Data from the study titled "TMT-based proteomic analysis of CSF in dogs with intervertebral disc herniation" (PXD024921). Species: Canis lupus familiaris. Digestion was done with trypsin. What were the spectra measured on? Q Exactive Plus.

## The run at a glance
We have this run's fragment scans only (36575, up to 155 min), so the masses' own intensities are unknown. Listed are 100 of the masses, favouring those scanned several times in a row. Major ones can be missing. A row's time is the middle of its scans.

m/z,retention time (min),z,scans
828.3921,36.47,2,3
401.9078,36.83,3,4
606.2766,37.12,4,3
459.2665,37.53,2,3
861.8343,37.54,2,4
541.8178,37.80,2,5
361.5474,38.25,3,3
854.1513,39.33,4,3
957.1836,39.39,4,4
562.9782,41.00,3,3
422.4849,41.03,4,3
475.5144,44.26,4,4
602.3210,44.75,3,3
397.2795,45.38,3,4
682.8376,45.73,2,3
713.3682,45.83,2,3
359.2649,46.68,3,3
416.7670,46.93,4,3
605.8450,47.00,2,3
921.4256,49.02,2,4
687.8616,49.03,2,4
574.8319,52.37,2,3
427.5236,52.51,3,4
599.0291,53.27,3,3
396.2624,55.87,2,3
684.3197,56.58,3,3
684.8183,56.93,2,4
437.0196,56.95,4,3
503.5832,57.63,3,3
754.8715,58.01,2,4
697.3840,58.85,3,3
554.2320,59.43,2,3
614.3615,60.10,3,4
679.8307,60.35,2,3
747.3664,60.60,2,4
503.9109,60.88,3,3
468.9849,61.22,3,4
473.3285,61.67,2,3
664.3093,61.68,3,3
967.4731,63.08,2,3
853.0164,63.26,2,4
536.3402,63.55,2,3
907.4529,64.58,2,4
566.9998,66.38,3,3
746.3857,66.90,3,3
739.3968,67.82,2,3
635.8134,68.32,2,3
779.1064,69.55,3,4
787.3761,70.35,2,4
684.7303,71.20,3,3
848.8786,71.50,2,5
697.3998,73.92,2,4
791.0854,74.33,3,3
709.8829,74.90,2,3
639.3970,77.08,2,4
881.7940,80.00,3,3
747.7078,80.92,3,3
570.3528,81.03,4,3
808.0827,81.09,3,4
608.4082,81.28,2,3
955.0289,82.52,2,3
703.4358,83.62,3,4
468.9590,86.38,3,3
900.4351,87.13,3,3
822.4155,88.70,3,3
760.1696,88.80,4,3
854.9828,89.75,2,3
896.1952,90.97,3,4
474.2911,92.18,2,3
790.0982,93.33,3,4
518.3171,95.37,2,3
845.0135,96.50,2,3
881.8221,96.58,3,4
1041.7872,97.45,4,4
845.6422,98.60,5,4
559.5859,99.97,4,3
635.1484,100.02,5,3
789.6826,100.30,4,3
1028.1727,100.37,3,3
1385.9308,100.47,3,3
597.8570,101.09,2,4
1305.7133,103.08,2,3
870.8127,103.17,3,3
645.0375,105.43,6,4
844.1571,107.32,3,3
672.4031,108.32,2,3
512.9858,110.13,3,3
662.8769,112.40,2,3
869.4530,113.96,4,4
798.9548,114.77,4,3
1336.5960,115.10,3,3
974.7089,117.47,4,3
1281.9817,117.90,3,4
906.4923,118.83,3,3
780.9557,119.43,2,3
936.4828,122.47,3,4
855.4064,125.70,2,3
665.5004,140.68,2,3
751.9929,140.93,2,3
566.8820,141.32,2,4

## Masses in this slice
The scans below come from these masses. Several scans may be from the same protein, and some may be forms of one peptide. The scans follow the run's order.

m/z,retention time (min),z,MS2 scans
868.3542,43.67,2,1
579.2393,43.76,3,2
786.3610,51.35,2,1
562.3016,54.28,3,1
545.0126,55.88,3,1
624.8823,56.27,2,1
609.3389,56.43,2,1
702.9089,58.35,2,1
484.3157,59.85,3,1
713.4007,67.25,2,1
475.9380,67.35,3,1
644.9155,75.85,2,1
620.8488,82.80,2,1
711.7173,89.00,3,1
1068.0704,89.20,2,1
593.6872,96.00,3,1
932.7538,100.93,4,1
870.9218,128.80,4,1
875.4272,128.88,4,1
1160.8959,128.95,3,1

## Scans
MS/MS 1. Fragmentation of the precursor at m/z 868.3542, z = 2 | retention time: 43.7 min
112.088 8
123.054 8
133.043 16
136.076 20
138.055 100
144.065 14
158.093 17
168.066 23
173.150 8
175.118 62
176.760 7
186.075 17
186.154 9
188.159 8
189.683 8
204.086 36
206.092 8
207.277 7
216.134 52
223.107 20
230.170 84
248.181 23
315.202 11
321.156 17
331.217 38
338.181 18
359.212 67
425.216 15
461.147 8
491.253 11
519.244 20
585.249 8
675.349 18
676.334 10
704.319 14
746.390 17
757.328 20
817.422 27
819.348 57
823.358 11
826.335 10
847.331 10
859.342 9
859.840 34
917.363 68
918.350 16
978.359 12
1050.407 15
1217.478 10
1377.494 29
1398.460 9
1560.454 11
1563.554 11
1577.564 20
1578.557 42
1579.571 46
Interpretation: [TMT6plex]-EC[Carbamidomethyl]GQDC[Carbamidomethyl]ATC[Carbamidomethyl]SYR (very strong)
Protein: Proenkephalin-A (A0A8C0TW28)
Interpreted peaks:
175.118: y1 +R
338.181: y2 +Y
425.216: y3 +S
585.249: y4 +C[Carbamidomethyl]
757.328: y6 +AT
917.363: y7 +C[Carbamidomethyl]
1217.478: y10 +GQD
1377.494: y11 +C[Carbamidomethyl]
359.212: b1 +[TMT6plex]-E
519.244: b2 +C[Carbamidomethyl]
704.319: b4 +GQ
819.348: b5 +D
1050.407: b7 +C[Carbamidomethyl]A
158.093: y1-NH3
321.156: y2-NH3
331.217: a1
491.253: a2
859.342: precursor-H2O²⁺
859.840: precursor-NH3²⁺
461.147: int C[Carbamidomethyl]GQD
112.088: Imm-R-NH3
133.043: Imm-C(cam)
136.076: Imm-Y
230.170: intact tag

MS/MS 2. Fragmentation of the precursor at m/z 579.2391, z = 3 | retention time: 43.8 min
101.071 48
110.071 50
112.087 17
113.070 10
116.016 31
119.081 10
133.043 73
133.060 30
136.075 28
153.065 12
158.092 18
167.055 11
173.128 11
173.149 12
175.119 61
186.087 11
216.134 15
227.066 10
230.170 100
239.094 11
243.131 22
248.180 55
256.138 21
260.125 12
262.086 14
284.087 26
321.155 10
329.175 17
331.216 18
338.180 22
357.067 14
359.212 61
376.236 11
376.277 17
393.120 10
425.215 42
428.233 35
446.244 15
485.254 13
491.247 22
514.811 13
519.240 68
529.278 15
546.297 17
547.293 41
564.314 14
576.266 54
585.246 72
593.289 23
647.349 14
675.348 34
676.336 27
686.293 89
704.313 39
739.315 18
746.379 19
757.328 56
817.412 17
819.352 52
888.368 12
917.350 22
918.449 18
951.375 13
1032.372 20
The same neutral mass as scan 1, in a different charge state and at about the same time. The peaks in common include scan 1's b4, b5, y1, y2, y3, y4, y6 and y7.
Interpretation: [TMT6plex]-EC[Carbamidomethyl]GQDC[Carbamidomethyl]ATC[Carbamidomethyl]SYR (very strong)
Protein: Proenkephalin-A (A0A8C0TW28)
Interpreted peaks:
175.119: y1 +R
338.180: y2 +Y
425.215: y3 +S
585.246: y4 +C[Carbamidomethyl]
686.293: y5 +T
757.328: y6 +A
917.350: y7 +C[Carbamidomethyl]
1032.372: y8 +D
359.212: b1 +[TMT6plex]-E
519.240: b2 +C[Carbamidomethyl]
576.266: b3 +G
704.313: b4 +Q
819.352: b5 +D
158.092: y1-NH3
321.155: y2-NH3
739.315: y6-H2O
331.216: a1
491.247: a2
186.087: int GQ
262.086: int TC[Carbamidomethyl]
101.071: Imm-Q
112.087: Imm-R-NH3
133.043: Imm-C(cam)
136.075: Imm-Y
230.170: intact tag

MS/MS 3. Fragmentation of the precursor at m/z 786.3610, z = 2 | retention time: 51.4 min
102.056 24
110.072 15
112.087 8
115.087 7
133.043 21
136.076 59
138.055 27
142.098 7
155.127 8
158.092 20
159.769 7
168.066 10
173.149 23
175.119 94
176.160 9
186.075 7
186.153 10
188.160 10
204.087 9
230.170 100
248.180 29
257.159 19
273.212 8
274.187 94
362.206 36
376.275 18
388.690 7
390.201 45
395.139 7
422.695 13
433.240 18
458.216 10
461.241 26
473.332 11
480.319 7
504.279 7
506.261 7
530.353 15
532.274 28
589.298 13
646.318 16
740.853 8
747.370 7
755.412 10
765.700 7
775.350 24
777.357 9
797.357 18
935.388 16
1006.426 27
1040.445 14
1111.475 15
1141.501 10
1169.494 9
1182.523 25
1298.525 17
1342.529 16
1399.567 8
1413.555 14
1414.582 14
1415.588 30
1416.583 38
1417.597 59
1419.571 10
Interpretation: [TMT6plex]-C[Carbamidomethyl]AAGGEC[Carbamidomethyl]AYEVR (very strong)
Protein: Fibroleukin (FGL2, A0A8C0STT2)
Interpreted peaks:
175.119: y1 +R
274.187: y2 +V
797.357: y6
1040.445: y9 +GGE
1111.475: y10 +A
1182.523: y11 +A
390.201: b1 +[TMT6plex]-C[Carbamidomethyl]
461.241: b2 +A
532.274: b3 +A
589.298: b4 +G
646.318: b5 +G
775.350: b6 +E
935.388: b7 +C[Carbamidomethyl]
1006.426: b8 +A
1169.494: b9 +Y
1298.525: b10 +E
158.092: y1-NH3
257.159: y2-NH3
362.206: a1
433.240: a2
504.279: a3
747.370: a6
1141.501: a9
777.357: precursor-H2O²⁺
395.139: int C[Carbamidomethyl]AY
102.056: Imm-E
112.087: Imm-R-NH3
133.043: Imm-C(cam)
136.076: Imm-Y
230.170: intact tag

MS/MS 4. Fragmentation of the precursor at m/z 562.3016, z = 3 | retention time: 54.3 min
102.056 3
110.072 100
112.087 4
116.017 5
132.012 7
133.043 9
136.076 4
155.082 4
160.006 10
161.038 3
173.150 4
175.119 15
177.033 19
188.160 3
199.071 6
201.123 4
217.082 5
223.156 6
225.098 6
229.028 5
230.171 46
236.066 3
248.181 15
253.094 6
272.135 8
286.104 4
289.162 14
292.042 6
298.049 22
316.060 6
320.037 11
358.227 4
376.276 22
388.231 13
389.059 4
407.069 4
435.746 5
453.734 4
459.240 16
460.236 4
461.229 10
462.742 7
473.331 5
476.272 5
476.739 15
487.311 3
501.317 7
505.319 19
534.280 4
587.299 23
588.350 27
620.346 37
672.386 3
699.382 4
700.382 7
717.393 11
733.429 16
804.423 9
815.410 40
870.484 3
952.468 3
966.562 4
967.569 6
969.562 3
Interpretation: [TMT6plex]-NN[Deamidated]QIDHIDEK[TMT6plex] (weak) / [TMT6plex]-N[Deamidated]NQIDHIDEK[TMT6plex] (weak)
Same sequence; the site is what is uncertain.
Protein: Lumican (LUM, A0A8C0SV20)
Interpreted peaks, taking the likeliest candidate:
376.276: y1 +K[TMT6plex]
505.319: y2 +E
620.346: y3 +D
733.429: y4 +I
870.484: y5 +H
435.746: y5²⁺
459.240: b2 +[TMT6plex]-NN[Deamidated]
587.299: b3 +Q
700.382: b4 +I
815.410: b5 +D
952.468: b6 +H
476.739: b6²⁺
487.311: y2-H2O
672.386: a4
225.098: int DH-CO
253.094: int DH
102.056: Imm-E
110.072: Imm-H
230.171: intact tag

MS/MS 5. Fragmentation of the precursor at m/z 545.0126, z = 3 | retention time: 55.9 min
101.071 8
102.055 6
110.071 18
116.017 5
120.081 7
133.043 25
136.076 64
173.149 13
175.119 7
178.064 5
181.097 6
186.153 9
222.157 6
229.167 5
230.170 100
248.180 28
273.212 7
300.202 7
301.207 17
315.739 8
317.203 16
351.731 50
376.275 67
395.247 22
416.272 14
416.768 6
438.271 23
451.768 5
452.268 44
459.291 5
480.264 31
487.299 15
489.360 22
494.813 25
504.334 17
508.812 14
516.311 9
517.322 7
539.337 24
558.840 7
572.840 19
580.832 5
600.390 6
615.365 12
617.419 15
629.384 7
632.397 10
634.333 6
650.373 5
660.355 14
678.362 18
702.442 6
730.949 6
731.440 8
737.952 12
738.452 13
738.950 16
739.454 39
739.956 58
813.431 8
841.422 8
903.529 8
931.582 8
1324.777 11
Interpretation: [TMT6plex]-K[TMT6plex]DSNIQLK[TMT6plex] (very strong)
Protein: Transferrin-like domain-containing protein (LOC477072, A0A8I3QAD7)
Interpreted peaks:
376.275: y1 +K[TMT6plex]
489.360: y2 +L
617.419: y3 +Q
931.582: y6 +SNI
351.731: b2²⁺ +[TMT6plex]-K[TMT6plex]D
395.247: b3²⁺ +S
903.529: b4 +N
452.268: b4²⁺
508.812: b5²⁺ +I
572.840: b6²⁺ +Q
629.384: b7²⁺ +L
600.390: y3-NH3
539.337: precursor-NH3³⁺
101.071: Imm-Q
230.170: intact tag

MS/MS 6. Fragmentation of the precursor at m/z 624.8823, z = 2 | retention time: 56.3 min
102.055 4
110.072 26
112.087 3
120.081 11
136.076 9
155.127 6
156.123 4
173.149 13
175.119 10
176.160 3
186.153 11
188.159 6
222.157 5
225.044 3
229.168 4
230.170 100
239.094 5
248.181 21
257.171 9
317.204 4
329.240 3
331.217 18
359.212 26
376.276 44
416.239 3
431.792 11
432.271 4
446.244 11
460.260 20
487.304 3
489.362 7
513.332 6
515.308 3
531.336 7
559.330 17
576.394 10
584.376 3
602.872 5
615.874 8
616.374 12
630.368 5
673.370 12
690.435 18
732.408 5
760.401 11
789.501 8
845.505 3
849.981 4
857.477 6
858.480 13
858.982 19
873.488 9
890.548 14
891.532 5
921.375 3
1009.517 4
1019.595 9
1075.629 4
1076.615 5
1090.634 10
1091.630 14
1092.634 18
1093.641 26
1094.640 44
Interpretation: [TMT6plex]-ETVNSLK[TMT6plex] (very strong)
Protein: Fibroleukin (FGL2, A0A8C0STT2)
Interpreted peaks:
376.276: y1 +K[TMT6plex]
489.362: y2 +L
576.394: y3 +S
690.435: y4 +N
789.501: y5 +V
890.548: y6 +T
359.212: b1 +[TMT6plex]-E
460.260: b2 +T
559.330: b3 +V
673.370: b4 +N
760.401: b5 +S
873.488: b6 +L
331.217: a1
432.271: a2
531.336: a3
732.408: a5
615.874: precursor-H2O²⁺
616.374: precursor-NH3²⁺
102.055: Imm-E
230.170: intact tag

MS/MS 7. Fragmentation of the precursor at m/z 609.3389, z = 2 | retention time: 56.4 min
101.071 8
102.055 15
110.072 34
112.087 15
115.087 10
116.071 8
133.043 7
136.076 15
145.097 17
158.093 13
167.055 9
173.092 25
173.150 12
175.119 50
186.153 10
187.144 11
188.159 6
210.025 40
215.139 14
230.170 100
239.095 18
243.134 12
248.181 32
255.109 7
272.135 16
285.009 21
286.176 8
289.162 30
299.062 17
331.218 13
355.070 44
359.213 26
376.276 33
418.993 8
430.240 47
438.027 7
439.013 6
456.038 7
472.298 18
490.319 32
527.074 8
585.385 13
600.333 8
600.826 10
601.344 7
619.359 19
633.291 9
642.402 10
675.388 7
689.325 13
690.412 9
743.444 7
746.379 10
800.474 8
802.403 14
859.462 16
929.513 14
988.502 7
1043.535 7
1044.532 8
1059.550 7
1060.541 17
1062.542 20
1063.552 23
Interpretation: [TMT6plex]-ELLGTGENR (very strong)
Protein: Proenkephalin-A (A0A8C0TW28)
Interpreted peaks:
175.119: y1 +R
289.162: y2 +N
633.291: y6
746.379: y7 +L
859.462: y8 +L
359.213: b1 +[TMT6plex]-E
472.298: b2 +L
585.385: b3 +L
642.402: b4 +G
743.444: b5 +T
800.474: b6 +G
929.513: b7 +E
158.093: y1-NH3
272.135: y2-NH3
331.218: a1
600.333: precursor-H2O²⁺
600.826: precursor-NH3²⁺
102.055: Imm-E
112.087: Imm-R-NH3
230.170: intact tag

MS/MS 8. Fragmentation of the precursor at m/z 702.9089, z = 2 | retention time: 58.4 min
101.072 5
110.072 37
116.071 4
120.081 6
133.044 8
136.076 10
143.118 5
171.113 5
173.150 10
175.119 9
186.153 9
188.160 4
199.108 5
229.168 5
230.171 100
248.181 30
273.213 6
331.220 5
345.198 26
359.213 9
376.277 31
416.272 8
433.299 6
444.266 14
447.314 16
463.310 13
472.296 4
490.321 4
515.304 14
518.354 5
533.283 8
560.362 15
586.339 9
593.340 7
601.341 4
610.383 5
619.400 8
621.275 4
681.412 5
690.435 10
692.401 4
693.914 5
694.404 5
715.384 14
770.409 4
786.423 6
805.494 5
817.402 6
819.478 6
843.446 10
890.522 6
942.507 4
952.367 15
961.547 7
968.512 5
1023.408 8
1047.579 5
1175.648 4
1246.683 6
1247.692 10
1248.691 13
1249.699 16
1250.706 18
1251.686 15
Interpretation: [TMT6plex]-DVAAEAGVSK[TMT6plex] (very strong)
Protein: Cartilage acidic protein 1 (CRTAC1, A0A8C0Z756)
Interpreted peaks:
376.277: y1 +K[TMT6plex]
463.310: y2 +S
619.400: y4 +GV
690.435: y5 +A
819.478: y6 +E
890.522: y7 +A
961.547: y8 +A
345.198: b1 +[TMT6plex]-D
444.266: b2 +V
515.304: b3 +A
586.339: b4 +A
715.384: b5 +E
786.423: b6 +A
843.446: b7 +G
942.507: b8 +V
416.272: a2
694.404: precursor-NH3²⁺
230.171: intact tag

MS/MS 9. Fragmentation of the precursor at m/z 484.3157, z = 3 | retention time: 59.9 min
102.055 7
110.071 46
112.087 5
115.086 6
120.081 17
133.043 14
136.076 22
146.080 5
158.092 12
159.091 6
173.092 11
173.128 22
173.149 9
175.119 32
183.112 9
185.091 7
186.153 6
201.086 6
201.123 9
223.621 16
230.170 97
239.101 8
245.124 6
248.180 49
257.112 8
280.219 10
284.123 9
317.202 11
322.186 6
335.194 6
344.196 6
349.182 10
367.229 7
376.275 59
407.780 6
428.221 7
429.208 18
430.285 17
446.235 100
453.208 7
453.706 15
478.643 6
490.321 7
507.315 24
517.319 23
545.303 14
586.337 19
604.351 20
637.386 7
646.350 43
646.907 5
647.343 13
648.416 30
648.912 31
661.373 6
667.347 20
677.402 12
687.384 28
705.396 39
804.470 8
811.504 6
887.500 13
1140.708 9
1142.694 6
Interpretation: [TMT6plex]-SSLK[TMT6plex]RVFR (weak)
Interpreted peaks:
175.119: y1 +R
322.186: y2 +F
317.202: b1 +[TMT6plex]-S
517.319: b3 +SL
158.092: y1-NH3
478.643: precursor-NH3³⁺
112.087: Imm-R-NH3
120.081: Imm-F
230.170: intact tag

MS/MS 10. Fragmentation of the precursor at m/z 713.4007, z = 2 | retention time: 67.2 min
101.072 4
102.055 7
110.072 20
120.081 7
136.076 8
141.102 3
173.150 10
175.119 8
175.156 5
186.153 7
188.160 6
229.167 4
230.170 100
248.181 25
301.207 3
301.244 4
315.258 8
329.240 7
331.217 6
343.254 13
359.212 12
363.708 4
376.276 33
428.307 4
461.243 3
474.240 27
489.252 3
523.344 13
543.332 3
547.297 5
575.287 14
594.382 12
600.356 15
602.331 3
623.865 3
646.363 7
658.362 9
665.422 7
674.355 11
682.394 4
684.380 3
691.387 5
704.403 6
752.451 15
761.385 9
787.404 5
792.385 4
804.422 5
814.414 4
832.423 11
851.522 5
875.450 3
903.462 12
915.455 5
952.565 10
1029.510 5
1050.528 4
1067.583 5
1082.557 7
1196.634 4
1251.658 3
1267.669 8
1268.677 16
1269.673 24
Interpretation: [TMT6plex]-EDTVSAAFK[TMT6plex] (very strong)
Protein: Lumican (LUM, A0A8C0SV20)
Interpreted peaks:
376.276: y1 +K[TMT6plex]
523.344: y2 +F
594.382: y3 +A
665.422: y4 +A
752.451: y5 +S
851.522: y6 +V
952.565: y7 +T
1067.583: y8 +D
359.212: b1 +[TMT6plex]-E
474.240: b2 +D
575.287: b3 +T
674.355: b4 +V
761.385: b5 +S
832.423: b6 +A
903.462: b7 +A
1050.528: b8 +F
814.414: b6-H2O
331.217: a1
547.297: a3
646.363: a4
704.403: precursor-H2O²⁺
102.055: Imm-E
120.081: Imm-F
230.170: intact tag

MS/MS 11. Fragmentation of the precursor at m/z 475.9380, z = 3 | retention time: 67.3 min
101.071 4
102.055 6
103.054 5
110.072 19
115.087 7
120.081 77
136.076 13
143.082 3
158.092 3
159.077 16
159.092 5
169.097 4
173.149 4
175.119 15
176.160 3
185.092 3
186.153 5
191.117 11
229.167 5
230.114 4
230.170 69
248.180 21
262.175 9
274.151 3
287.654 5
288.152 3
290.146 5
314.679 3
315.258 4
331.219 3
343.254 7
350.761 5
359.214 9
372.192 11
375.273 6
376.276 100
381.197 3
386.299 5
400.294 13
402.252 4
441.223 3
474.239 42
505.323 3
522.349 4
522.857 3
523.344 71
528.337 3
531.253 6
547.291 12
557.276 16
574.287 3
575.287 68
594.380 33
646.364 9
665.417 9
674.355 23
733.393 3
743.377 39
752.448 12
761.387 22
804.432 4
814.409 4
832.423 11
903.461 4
The same neutral mass as scan 10, in a different charge state and at about the same time. Recurring here: scan 10's b5, b6, b7, y1, y2, y3, y4 and y5.
Interpretation: [TMT6plex]-EDTVSAAFK[TMT6plex] (very strong)
Protein: Lumican (LUM, A0A8C0SV20)
Interpreted peaks:
376.276: y1 +K[TMT6plex]
523.344: y2 +F
262.175: y2²⁺
594.380: y3 +A
665.417: y4 +A
752.448: y5 +S
359.214: b1 +[TMT6plex]-E
474.239: b2 +D
575.287: b3 +T
674.355: b4 +V
761.387: b5 +S
832.423: b6 +A
903.461: b7 +A
557.276: b3-H2O
743.377: b5-H2O
814.409: b6-H2O
331.219: a1
547.291: a3
646.364: a4
733.393: a5
804.432: a6
115.087: int AA-CO
143.082: int AA
159.077: int SA
230.114: int SAA
102.055: Imm-E
120.081: Imm-F
230.170: intact tag

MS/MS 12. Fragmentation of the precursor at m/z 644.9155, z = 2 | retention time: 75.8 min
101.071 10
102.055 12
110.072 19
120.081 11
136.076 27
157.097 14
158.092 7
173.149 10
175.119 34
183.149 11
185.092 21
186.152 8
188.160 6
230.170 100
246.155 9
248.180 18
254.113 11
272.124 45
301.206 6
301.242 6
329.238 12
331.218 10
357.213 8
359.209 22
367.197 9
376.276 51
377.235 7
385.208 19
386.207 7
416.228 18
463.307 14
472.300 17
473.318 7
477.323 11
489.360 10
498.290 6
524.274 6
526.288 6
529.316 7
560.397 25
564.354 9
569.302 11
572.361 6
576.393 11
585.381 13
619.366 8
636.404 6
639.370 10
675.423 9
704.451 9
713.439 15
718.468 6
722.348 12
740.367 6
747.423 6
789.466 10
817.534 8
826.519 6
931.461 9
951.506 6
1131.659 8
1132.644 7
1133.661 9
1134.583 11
Interpretation: [TMT6plex]-ELLQLSK[TMT6plex] (very strong)
Protein: Proenkephalin-A (A0A8C0TW28)
Interpreted peaks:
376.276: y1 +K[TMT6plex]
463.307: y2 +S
576.393: y3 +L
704.451: y4 +Q
817.534: y5 +L
359.209: b1 +[TMT6plex]-E
472.300: b2 +L
585.381: b3 +L
713.439: b4 +Q
826.519: b5 +L
331.218: a1
636.404: precursor-NH3²⁺
101.071: Imm-Q
102.055: Imm-E
230.170: intact tag

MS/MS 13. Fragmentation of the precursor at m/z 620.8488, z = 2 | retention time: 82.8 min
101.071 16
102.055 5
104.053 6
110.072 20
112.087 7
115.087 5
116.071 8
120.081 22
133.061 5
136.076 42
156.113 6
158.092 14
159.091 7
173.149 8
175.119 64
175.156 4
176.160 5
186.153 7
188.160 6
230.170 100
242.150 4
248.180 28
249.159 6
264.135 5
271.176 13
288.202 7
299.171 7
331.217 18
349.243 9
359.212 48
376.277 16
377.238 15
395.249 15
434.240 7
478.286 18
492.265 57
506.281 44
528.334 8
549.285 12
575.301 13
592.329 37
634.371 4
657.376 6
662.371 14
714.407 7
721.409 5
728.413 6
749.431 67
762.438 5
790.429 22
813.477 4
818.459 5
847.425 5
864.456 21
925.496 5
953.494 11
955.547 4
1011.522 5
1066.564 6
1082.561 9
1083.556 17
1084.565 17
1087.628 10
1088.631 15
Interpretation: [TMT6plex]-FN[Deamidated]GLQYLR (very strong)
Protein: Lumican (LUM, A0A8C0SV20)
Interpreted peaks:
175.119: y1 +R
288.202: y2 +L
749.431: y6
864.456: y7 +N[Deamidated]
377.238: b1 +[TMT6plex]-F
492.265: b2 +N[Deamidated]
549.285: b3 +G
662.371: b4 +L
790.429: b5 +Q
953.494: b6 +Y
158.092: y1-NH3
271.176: y2-NH3
434.240: y3-NH3
847.425: y7-NH3
349.243: a1
762.438: a5
925.496: a6
242.150: int LQ
299.171: int GLQ
101.071: Imm-Q
112.087: Imm-R-NH3
120.081: Imm-F
136.076: Imm-Y
230.170: intact tag

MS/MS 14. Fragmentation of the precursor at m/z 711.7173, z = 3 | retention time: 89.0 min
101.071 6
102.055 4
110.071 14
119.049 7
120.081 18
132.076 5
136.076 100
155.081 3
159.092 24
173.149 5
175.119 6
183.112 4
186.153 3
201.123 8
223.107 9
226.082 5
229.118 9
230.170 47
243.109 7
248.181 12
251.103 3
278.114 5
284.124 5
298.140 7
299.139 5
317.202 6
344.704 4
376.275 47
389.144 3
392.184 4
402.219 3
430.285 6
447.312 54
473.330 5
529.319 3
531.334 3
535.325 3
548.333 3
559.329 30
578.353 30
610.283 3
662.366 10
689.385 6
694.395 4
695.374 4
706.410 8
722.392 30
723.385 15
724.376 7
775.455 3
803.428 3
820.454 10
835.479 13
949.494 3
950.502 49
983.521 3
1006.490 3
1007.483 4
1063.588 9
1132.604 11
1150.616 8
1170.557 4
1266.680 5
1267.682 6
Interpretation: [TMT6plex]-SLEYLDLSYNQMAK[TMT6plex] (very strong)
Protein: Lumican (LUM, A0A8C0SV20)
Interpreted peaks:
376.275: y1 +K[TMT6plex]
447.312: y2 +A
578.353: y3 +M
706.410: y4 +Q
820.454: y5 +N
983.521: y6 +Y
317.202: b1 +[TMT6plex]-S
430.285: b2 +L
559.329: b3 +E
722.392: b4 +Y
835.479: b5 +L
950.502: b6 +D
1063.588: b7 +L
1150.616: b8 +S
689.385: y4-NH3
803.428: y5-NH3
402.219: y5-NH3²⁺
1132.604: b8-H2O
531.334: a3
694.395: a4
183.112: int LS-H2O
201.123: int LS
223.107: int SY-CO
229.118: int LD
243.109: int NQ
251.103: int SY
278.114: int YN
392.184: int YLD
101.071: Imm-Q
102.055: Imm-E
136.076: Imm-Y
230.170: intact tag
Another precursor seems to contribute: [TMT6plex]-YC[Carbamidomethyl]GLPGEYWLGNDK[TMT6plex]/3 at m/z 710.70, with b3 610.283, y4 662.366, y5 775.455, b7 1006.490

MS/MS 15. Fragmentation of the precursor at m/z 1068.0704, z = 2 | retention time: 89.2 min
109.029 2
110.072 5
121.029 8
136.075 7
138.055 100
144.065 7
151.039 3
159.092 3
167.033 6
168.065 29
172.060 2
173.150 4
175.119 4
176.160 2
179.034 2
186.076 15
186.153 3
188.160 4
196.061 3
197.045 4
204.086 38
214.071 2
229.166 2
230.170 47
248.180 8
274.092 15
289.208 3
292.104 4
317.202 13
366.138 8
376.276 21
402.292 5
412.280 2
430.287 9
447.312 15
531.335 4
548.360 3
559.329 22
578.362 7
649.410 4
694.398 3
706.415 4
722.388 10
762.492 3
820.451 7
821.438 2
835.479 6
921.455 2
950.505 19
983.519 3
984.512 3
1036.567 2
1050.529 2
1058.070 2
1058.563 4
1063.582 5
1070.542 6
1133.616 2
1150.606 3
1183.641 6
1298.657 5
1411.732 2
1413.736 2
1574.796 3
Interpretation: [TMT6plex]-SLEYLDLSYNQMAK[TMT6plex] picked at isotope +2 (very strong)
Protein: Lumican (LUM, A0A8C0SV20)
Interpreted peaks:
376.276: y1 +K[TMT6plex]
447.312: y2 +A
578.362: y3 +M
706.415: y4 +Q
820.451: y5 +N
983.519: y6 +Y
1070.542: y7 +S
1183.641: y8 +L
1298.657: y9 +D
1411.732: y10 +L
1574.796: y11 +Y
317.202: b1 +[TMT6plex]-S
430.287: b2 +L
559.329: b3 +E
722.388: b4 +Y
835.479: b5 +L
950.505: b6 +D
1063.582: b7 +L
1150.606: b8 +S
412.280: b2-H2O
289.208: a1
402.292: a2
531.335: a3
694.398: a4
1058.070: precursor-H2O²⁺
1058.563: precursor-NH3²⁺
136.075: Imm-Y
230.170: intact tag

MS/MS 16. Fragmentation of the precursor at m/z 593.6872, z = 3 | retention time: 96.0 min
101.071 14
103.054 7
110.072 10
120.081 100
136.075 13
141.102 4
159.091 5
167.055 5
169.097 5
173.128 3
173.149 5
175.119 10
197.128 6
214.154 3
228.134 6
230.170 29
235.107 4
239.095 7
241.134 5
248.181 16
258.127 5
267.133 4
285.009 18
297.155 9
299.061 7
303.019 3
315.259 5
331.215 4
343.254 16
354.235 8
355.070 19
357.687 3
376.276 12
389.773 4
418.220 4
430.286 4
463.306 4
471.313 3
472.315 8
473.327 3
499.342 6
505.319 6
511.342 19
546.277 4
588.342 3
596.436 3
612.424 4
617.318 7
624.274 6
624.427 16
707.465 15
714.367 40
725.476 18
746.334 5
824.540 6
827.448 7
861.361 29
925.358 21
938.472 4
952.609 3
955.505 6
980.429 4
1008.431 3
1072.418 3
Interpretation: [TMT6plex]-LPALTVQLPAQWGR (very strong)
Protein: Fibroleukin (FGL2, A0A8C0STT2)
Interpreted peaks:
175.119: y1 +R
418.220: y3 +WG
546.277: y4 +Q
617.318: y5 +A
714.367: y6 +P
357.687: y6²⁺
827.448: y7 +L
955.505: y8 +Q
343.254: b1 +[TMT6plex]-L
511.342: b3 +PA
624.427: b4 +L
725.476: b5 +T
824.540: b6 +V
952.609: b7 +Q
707.465: b5-H2O
315.259: a1
596.436: a4
297.155: int PAQ
101.071: Imm-Q
159.091: Imm-W
230.170: intact tag

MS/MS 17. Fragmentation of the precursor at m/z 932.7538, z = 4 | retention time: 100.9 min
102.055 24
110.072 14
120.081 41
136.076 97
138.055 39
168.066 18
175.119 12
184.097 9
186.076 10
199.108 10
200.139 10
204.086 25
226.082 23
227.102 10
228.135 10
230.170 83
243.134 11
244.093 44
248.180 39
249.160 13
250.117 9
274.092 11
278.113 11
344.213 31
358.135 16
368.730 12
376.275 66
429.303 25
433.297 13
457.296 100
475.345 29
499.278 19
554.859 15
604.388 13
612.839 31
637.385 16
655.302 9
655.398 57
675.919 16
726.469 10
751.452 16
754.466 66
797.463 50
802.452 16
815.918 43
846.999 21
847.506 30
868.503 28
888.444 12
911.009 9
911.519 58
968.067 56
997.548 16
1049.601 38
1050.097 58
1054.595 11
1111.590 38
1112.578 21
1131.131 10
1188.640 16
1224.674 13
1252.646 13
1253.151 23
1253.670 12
Interpretation: [TMT6plex]-NIPTVNENLENYYLEVNELEK[TMT6plex]FEVK[TMT6plex] (very strong)
Protein: Lumican (LUM, A0A8C0SV20)
Interpreted peaks:
376.275: y1 +K[TMT6plex]
475.345: y2 +V
604.388: y3 +E
751.452: y4 +F
554.859: y5²⁺ +K[TMT6plex]
675.919: y7²⁺ +LE
797.463: y9²⁺ +NE
846.999: y10²⁺ +V
911.519: y11²⁺ +E
968.067: y12²⁺ +L
1049.601: y13²⁺ +Y
1131.131: y14²⁺ +Y
344.213: b1 +[TMT6plex]-N
457.296: b2 +I
655.398: b4 +PT
754.466: b5 +V
868.503: b6 +N
997.548: b7 +E
1111.590: b8 +N
1224.674: b9 +L
637.385: b4-H2O
429.303: a2
726.469: a5
199.108: int PT
200.139: int NL-CO
226.082: int NE-H2O
228.135: int NL
243.134: int LE
244.093: int NE
250.117: int NY-CO
278.113: int NY
358.135: int NEN
655.302: int PTVNEN
102.055: Imm-E
120.081: Imm-F
136.076: Imm-Y
230.170: intact tag
847.506: y10²⁺ iso1
1050.097: y13²⁺ iso1

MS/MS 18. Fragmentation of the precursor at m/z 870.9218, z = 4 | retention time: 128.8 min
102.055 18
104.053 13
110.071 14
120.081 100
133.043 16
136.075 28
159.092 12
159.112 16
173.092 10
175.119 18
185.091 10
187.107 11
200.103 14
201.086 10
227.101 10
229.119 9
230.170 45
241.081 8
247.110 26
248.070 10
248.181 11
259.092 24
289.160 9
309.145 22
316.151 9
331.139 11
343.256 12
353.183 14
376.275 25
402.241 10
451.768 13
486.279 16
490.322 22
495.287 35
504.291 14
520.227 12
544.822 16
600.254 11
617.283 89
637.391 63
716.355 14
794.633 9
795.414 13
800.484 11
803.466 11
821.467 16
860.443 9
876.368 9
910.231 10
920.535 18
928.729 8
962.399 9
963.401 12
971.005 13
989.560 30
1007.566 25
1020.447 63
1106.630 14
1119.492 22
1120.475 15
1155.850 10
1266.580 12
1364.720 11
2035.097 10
Interpretation: [TMT6plex]-IFFPSVSVEEATAEMAQFFVGSC[Carbamidomethyl]VPC[Carbamidomethyl]ANR picked at isotope +1 (very strong)
Protein: Transferrin-like domain-containing protein (LOC477072, A0A8I3QAD7)
Interpreted peaks:
175.119: y1 +R
289.160: y2 +N
520.227: y4 +C[Carbamidomethyl]A
617.283: y5 +P
309.145: y5²⁺
716.355: y6 +V
876.368: y7 +C[Carbamidomethyl]
963.401: y8 +S
1020.447: y9 +G
1119.492: y10 +V
1266.580: y11 +F
343.256: b1 +[TMT6plex]-I
490.322: b2 +F
637.391: b3 +F
821.467: b5 +PS
920.535: b6 +V
1007.566: b7 +S
1106.630: b8 +V
1364.720: b10 +EE
600.254: y5-NH3
803.466: b5-H2O
989.560: b7-H2O
159.112: int SV-CO
173.092: int AT
185.091: int PS
187.107: int SV
200.103: int AQ
201.086: int EA
229.119: int VE
241.081: int EE-H2O
248.070: int SC[Carbamidomethyl]
259.092: int EE
316.151: int SVE
331.139: int MAQ
102.055: Imm-E
104.053: Imm-M
120.081: Imm-F
133.043: Imm-C(cam)
230.170: intact tag

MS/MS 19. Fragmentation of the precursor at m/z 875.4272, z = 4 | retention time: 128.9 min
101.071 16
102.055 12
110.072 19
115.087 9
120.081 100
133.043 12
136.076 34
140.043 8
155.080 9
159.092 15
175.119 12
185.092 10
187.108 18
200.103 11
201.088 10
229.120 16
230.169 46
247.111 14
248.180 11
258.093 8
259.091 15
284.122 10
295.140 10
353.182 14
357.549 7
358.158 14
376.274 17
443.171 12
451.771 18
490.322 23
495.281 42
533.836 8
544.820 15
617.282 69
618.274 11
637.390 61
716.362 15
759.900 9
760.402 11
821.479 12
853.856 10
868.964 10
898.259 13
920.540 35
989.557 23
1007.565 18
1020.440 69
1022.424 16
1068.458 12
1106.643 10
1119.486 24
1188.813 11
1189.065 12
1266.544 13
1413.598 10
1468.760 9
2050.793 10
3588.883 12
Interpretation: [TMT6plex]-IFFPSVSVEEATAEM[Oxidation]AQFFVGSC[Carbamidomethyl]VPC[Carbamidomethyl]ANR picked at isotope +3 (strong)
Protein: Transferrin-like domain-containing protein (LOC477072, A0A8I3QAD7)
Interpreted peaks:
175.119: y1 +R
617.282: y5
716.362: y6 +V
1020.440: y9 +GSC[Carbamidomethyl]
1119.486: y10 +V
490.322: b2 +[TMT6plex]-IF
637.390: b3 +F
821.479: b5 +PS
920.540: b6 +V
1007.565: b7 +S
1106.643: b8 +V
1022.424: y18-NH3²⁺
989.557: b7-H2O
185.092: int PS
187.108: int SV
200.103: int AQ
201.088: int EA
229.120: int VE
258.093: int PC[Carbamidomethyl]
259.091: int EE
358.158: int VEE
443.171: int PC[Carbamidomethyl]AN
101.071: Imm-Q
102.055: Imm-E
120.081: Imm-F
133.043: Imm-C(cam)
230.169: intact tag

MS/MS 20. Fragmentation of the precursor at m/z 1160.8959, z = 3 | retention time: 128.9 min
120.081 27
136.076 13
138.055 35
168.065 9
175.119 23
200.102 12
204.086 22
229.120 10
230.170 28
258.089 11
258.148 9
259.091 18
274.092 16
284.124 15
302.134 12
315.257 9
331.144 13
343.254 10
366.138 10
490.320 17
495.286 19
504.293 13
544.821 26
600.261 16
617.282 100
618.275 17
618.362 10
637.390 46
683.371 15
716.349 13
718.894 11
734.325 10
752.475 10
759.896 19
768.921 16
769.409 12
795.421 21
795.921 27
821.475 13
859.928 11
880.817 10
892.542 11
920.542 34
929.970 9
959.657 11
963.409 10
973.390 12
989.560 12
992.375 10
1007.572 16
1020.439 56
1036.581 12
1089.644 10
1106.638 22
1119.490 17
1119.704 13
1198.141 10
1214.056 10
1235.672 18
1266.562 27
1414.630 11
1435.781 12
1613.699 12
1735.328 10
Interpretation: [TMT6plex]-IFFPSVSVEEATAEMAQFFVGSC[Carbamidomethyl]VPC[Carbamidomethyl]ANR picked at isotope +1 (strong)
Protein: Transferrin-like domain-containing protein (LOC477072, A0A8I3QAD7)
Interpreted peaks:
175.119: y1 +R
617.282: y5
716.349: y6 +V
963.409: y8 +SC[Carbamidomethyl]
1020.439: y9 +G
1119.490: y10 +V
1266.562: y11 +F
343.254: b1 +[TMT6plex]-I
490.320: b2 +F
637.390: b3 +F
821.475: b5 +PS
920.542: b6 +V
1007.572: b7 +S
1106.638: b8 +V
1235.672: b9 +E
1435.781: b11 +EA
600.261: y5-NH3
989.560: b7-H2O
315.257: a1
892.542: a6
200.102: int AQ
258.089: int PC[Carbamidomethyl]
259.091: int EE
284.124: int EAT-H2O
302.134: int EAT
331.144: int MAQ
120.081: Imm-F
230.170: intact tag

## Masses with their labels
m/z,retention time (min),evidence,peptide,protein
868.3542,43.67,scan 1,[TMT6plex]-EC[Carbamidomethyl]GQDC[Carbamidomethyl]ATC[Carbamidomethyl]SYR,Proenkephalin-A (A0A8C0TW28)
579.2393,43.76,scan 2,[TMT6plex]-EC[Carbamidomethyl]GQDC[Carbamidomethyl]ATC[Carbamidomethyl]SYR,Proenkephalin-A (A0A8C0TW28)
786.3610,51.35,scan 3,[TMT6plex]-C[Carbamidomethyl]AAGGEC[Carbamidomethyl]AYEVR,FGL2
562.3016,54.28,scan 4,[TMT6plex]-NN[Deamidated]QIDHIDEK[TMT6plex] (site uncertain),LUM
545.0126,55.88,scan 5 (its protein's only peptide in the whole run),[TMT6plex]-K[TMT6plex]DSNIQLK[TMT6plex],Transferrin-like domain-containing protein (A0A8I3QAD7) (rests on one peptide)
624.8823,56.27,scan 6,[TMT6plex]-ETVNSLK[TMT6plex],FGL2
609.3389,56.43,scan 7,[TMT6plex]-ELLGTGENR,Proenkephalin-A (A0A8C0TW28)
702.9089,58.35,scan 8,[TMT6plex]-DVAAEAGVSK[TMT6plex],CRTAC1
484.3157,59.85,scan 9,[TMT6plex]-SSLK[TMT6plex]RVFR (only a guess),-
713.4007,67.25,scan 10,[TMT6plex]-EDTVSAAFK[TMT6plex],LUM
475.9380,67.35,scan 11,[TMT6plex]-EDTVSAAFK[TMT6plex],LUM
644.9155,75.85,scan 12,[TMT6plex]-ELLQLSK[TMT6plex],Proenkephalin-A (A0A8C0TW28)
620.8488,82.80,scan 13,[TMT6plex]-FN[Deamidated]GLQYLR,LUM
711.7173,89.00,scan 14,[TMT6plex]-SLEYLDLSYNQMAK[TMT6plex],LUM
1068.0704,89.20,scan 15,[TMT6plex]-SLEYLDLSYNQMAK[TMT6plex] picked at isotope +2,LUM
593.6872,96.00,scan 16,[TMT6plex]-LPALTVQLPAQWGR,FGL2
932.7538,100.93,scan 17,[TMT6plex]-NIPTVNENLENYYLEVNELEK[TMT6plex]FEVK[TMT6plex],LUM
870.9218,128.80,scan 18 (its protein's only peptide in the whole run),[TMT6plex]-IFFPSVSVEEATAEMAQFFVGSC[Carbamidomethyl]VPC[Carbamidomethyl]ANR picked at isotope +1,Transferrin-like domain-containing protein (A0A8I3QAD7) (rests on one peptide)
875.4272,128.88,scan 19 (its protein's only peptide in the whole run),[TMT6plex]-IFFPSVSVEEATAEM[Oxidation]AQFFVGSC[Carbamidomethyl]VPC[Carbamidomethyl]ANR picked at isotope +3,Transferrin-like domain-containing protein (A0A8I3QAD7) (rests on one peptide)
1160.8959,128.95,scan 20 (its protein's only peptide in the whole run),[TMT6plex]-IFFPSVSVEEATAEMAQFFVGSC[Carbamidomethyl]VPC[Carbamidomethyl]ANR picked at isotope +1,Transferrin-like domain-containing protein (A0A8I3QAD7) (rests on one peptide)

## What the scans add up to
- Scans 1, 2, 7 and 12: 3 peptides of Proenkephalin-A (A0A8C0TW28). These scans cover residues 278-289, 320-326 and 412-420 of its 519 residues.
- Scans 3, 6 and 16: 3 peptides of Fibroleukin (FGL2, A0A8C0STT2). These scans cover residues 50-75 and 88-94 of its 441 residues.
- Scans 4, 10, 11, 13, 14, 15 and 17: 5 peptides of Lumican (LUM, A0A8C0SV20). These scans cover residues 75-84, 173-181, 185-198, 228-235 and 268-292 of its 338 residues.
- Scans 5, 18, 19 and 20: 2 peptides of Transferrin-like domain-containing protein (LOC477072, A0A8I3QAD7). These scans cover residues 123-130 and 154-182 of its 700 residues.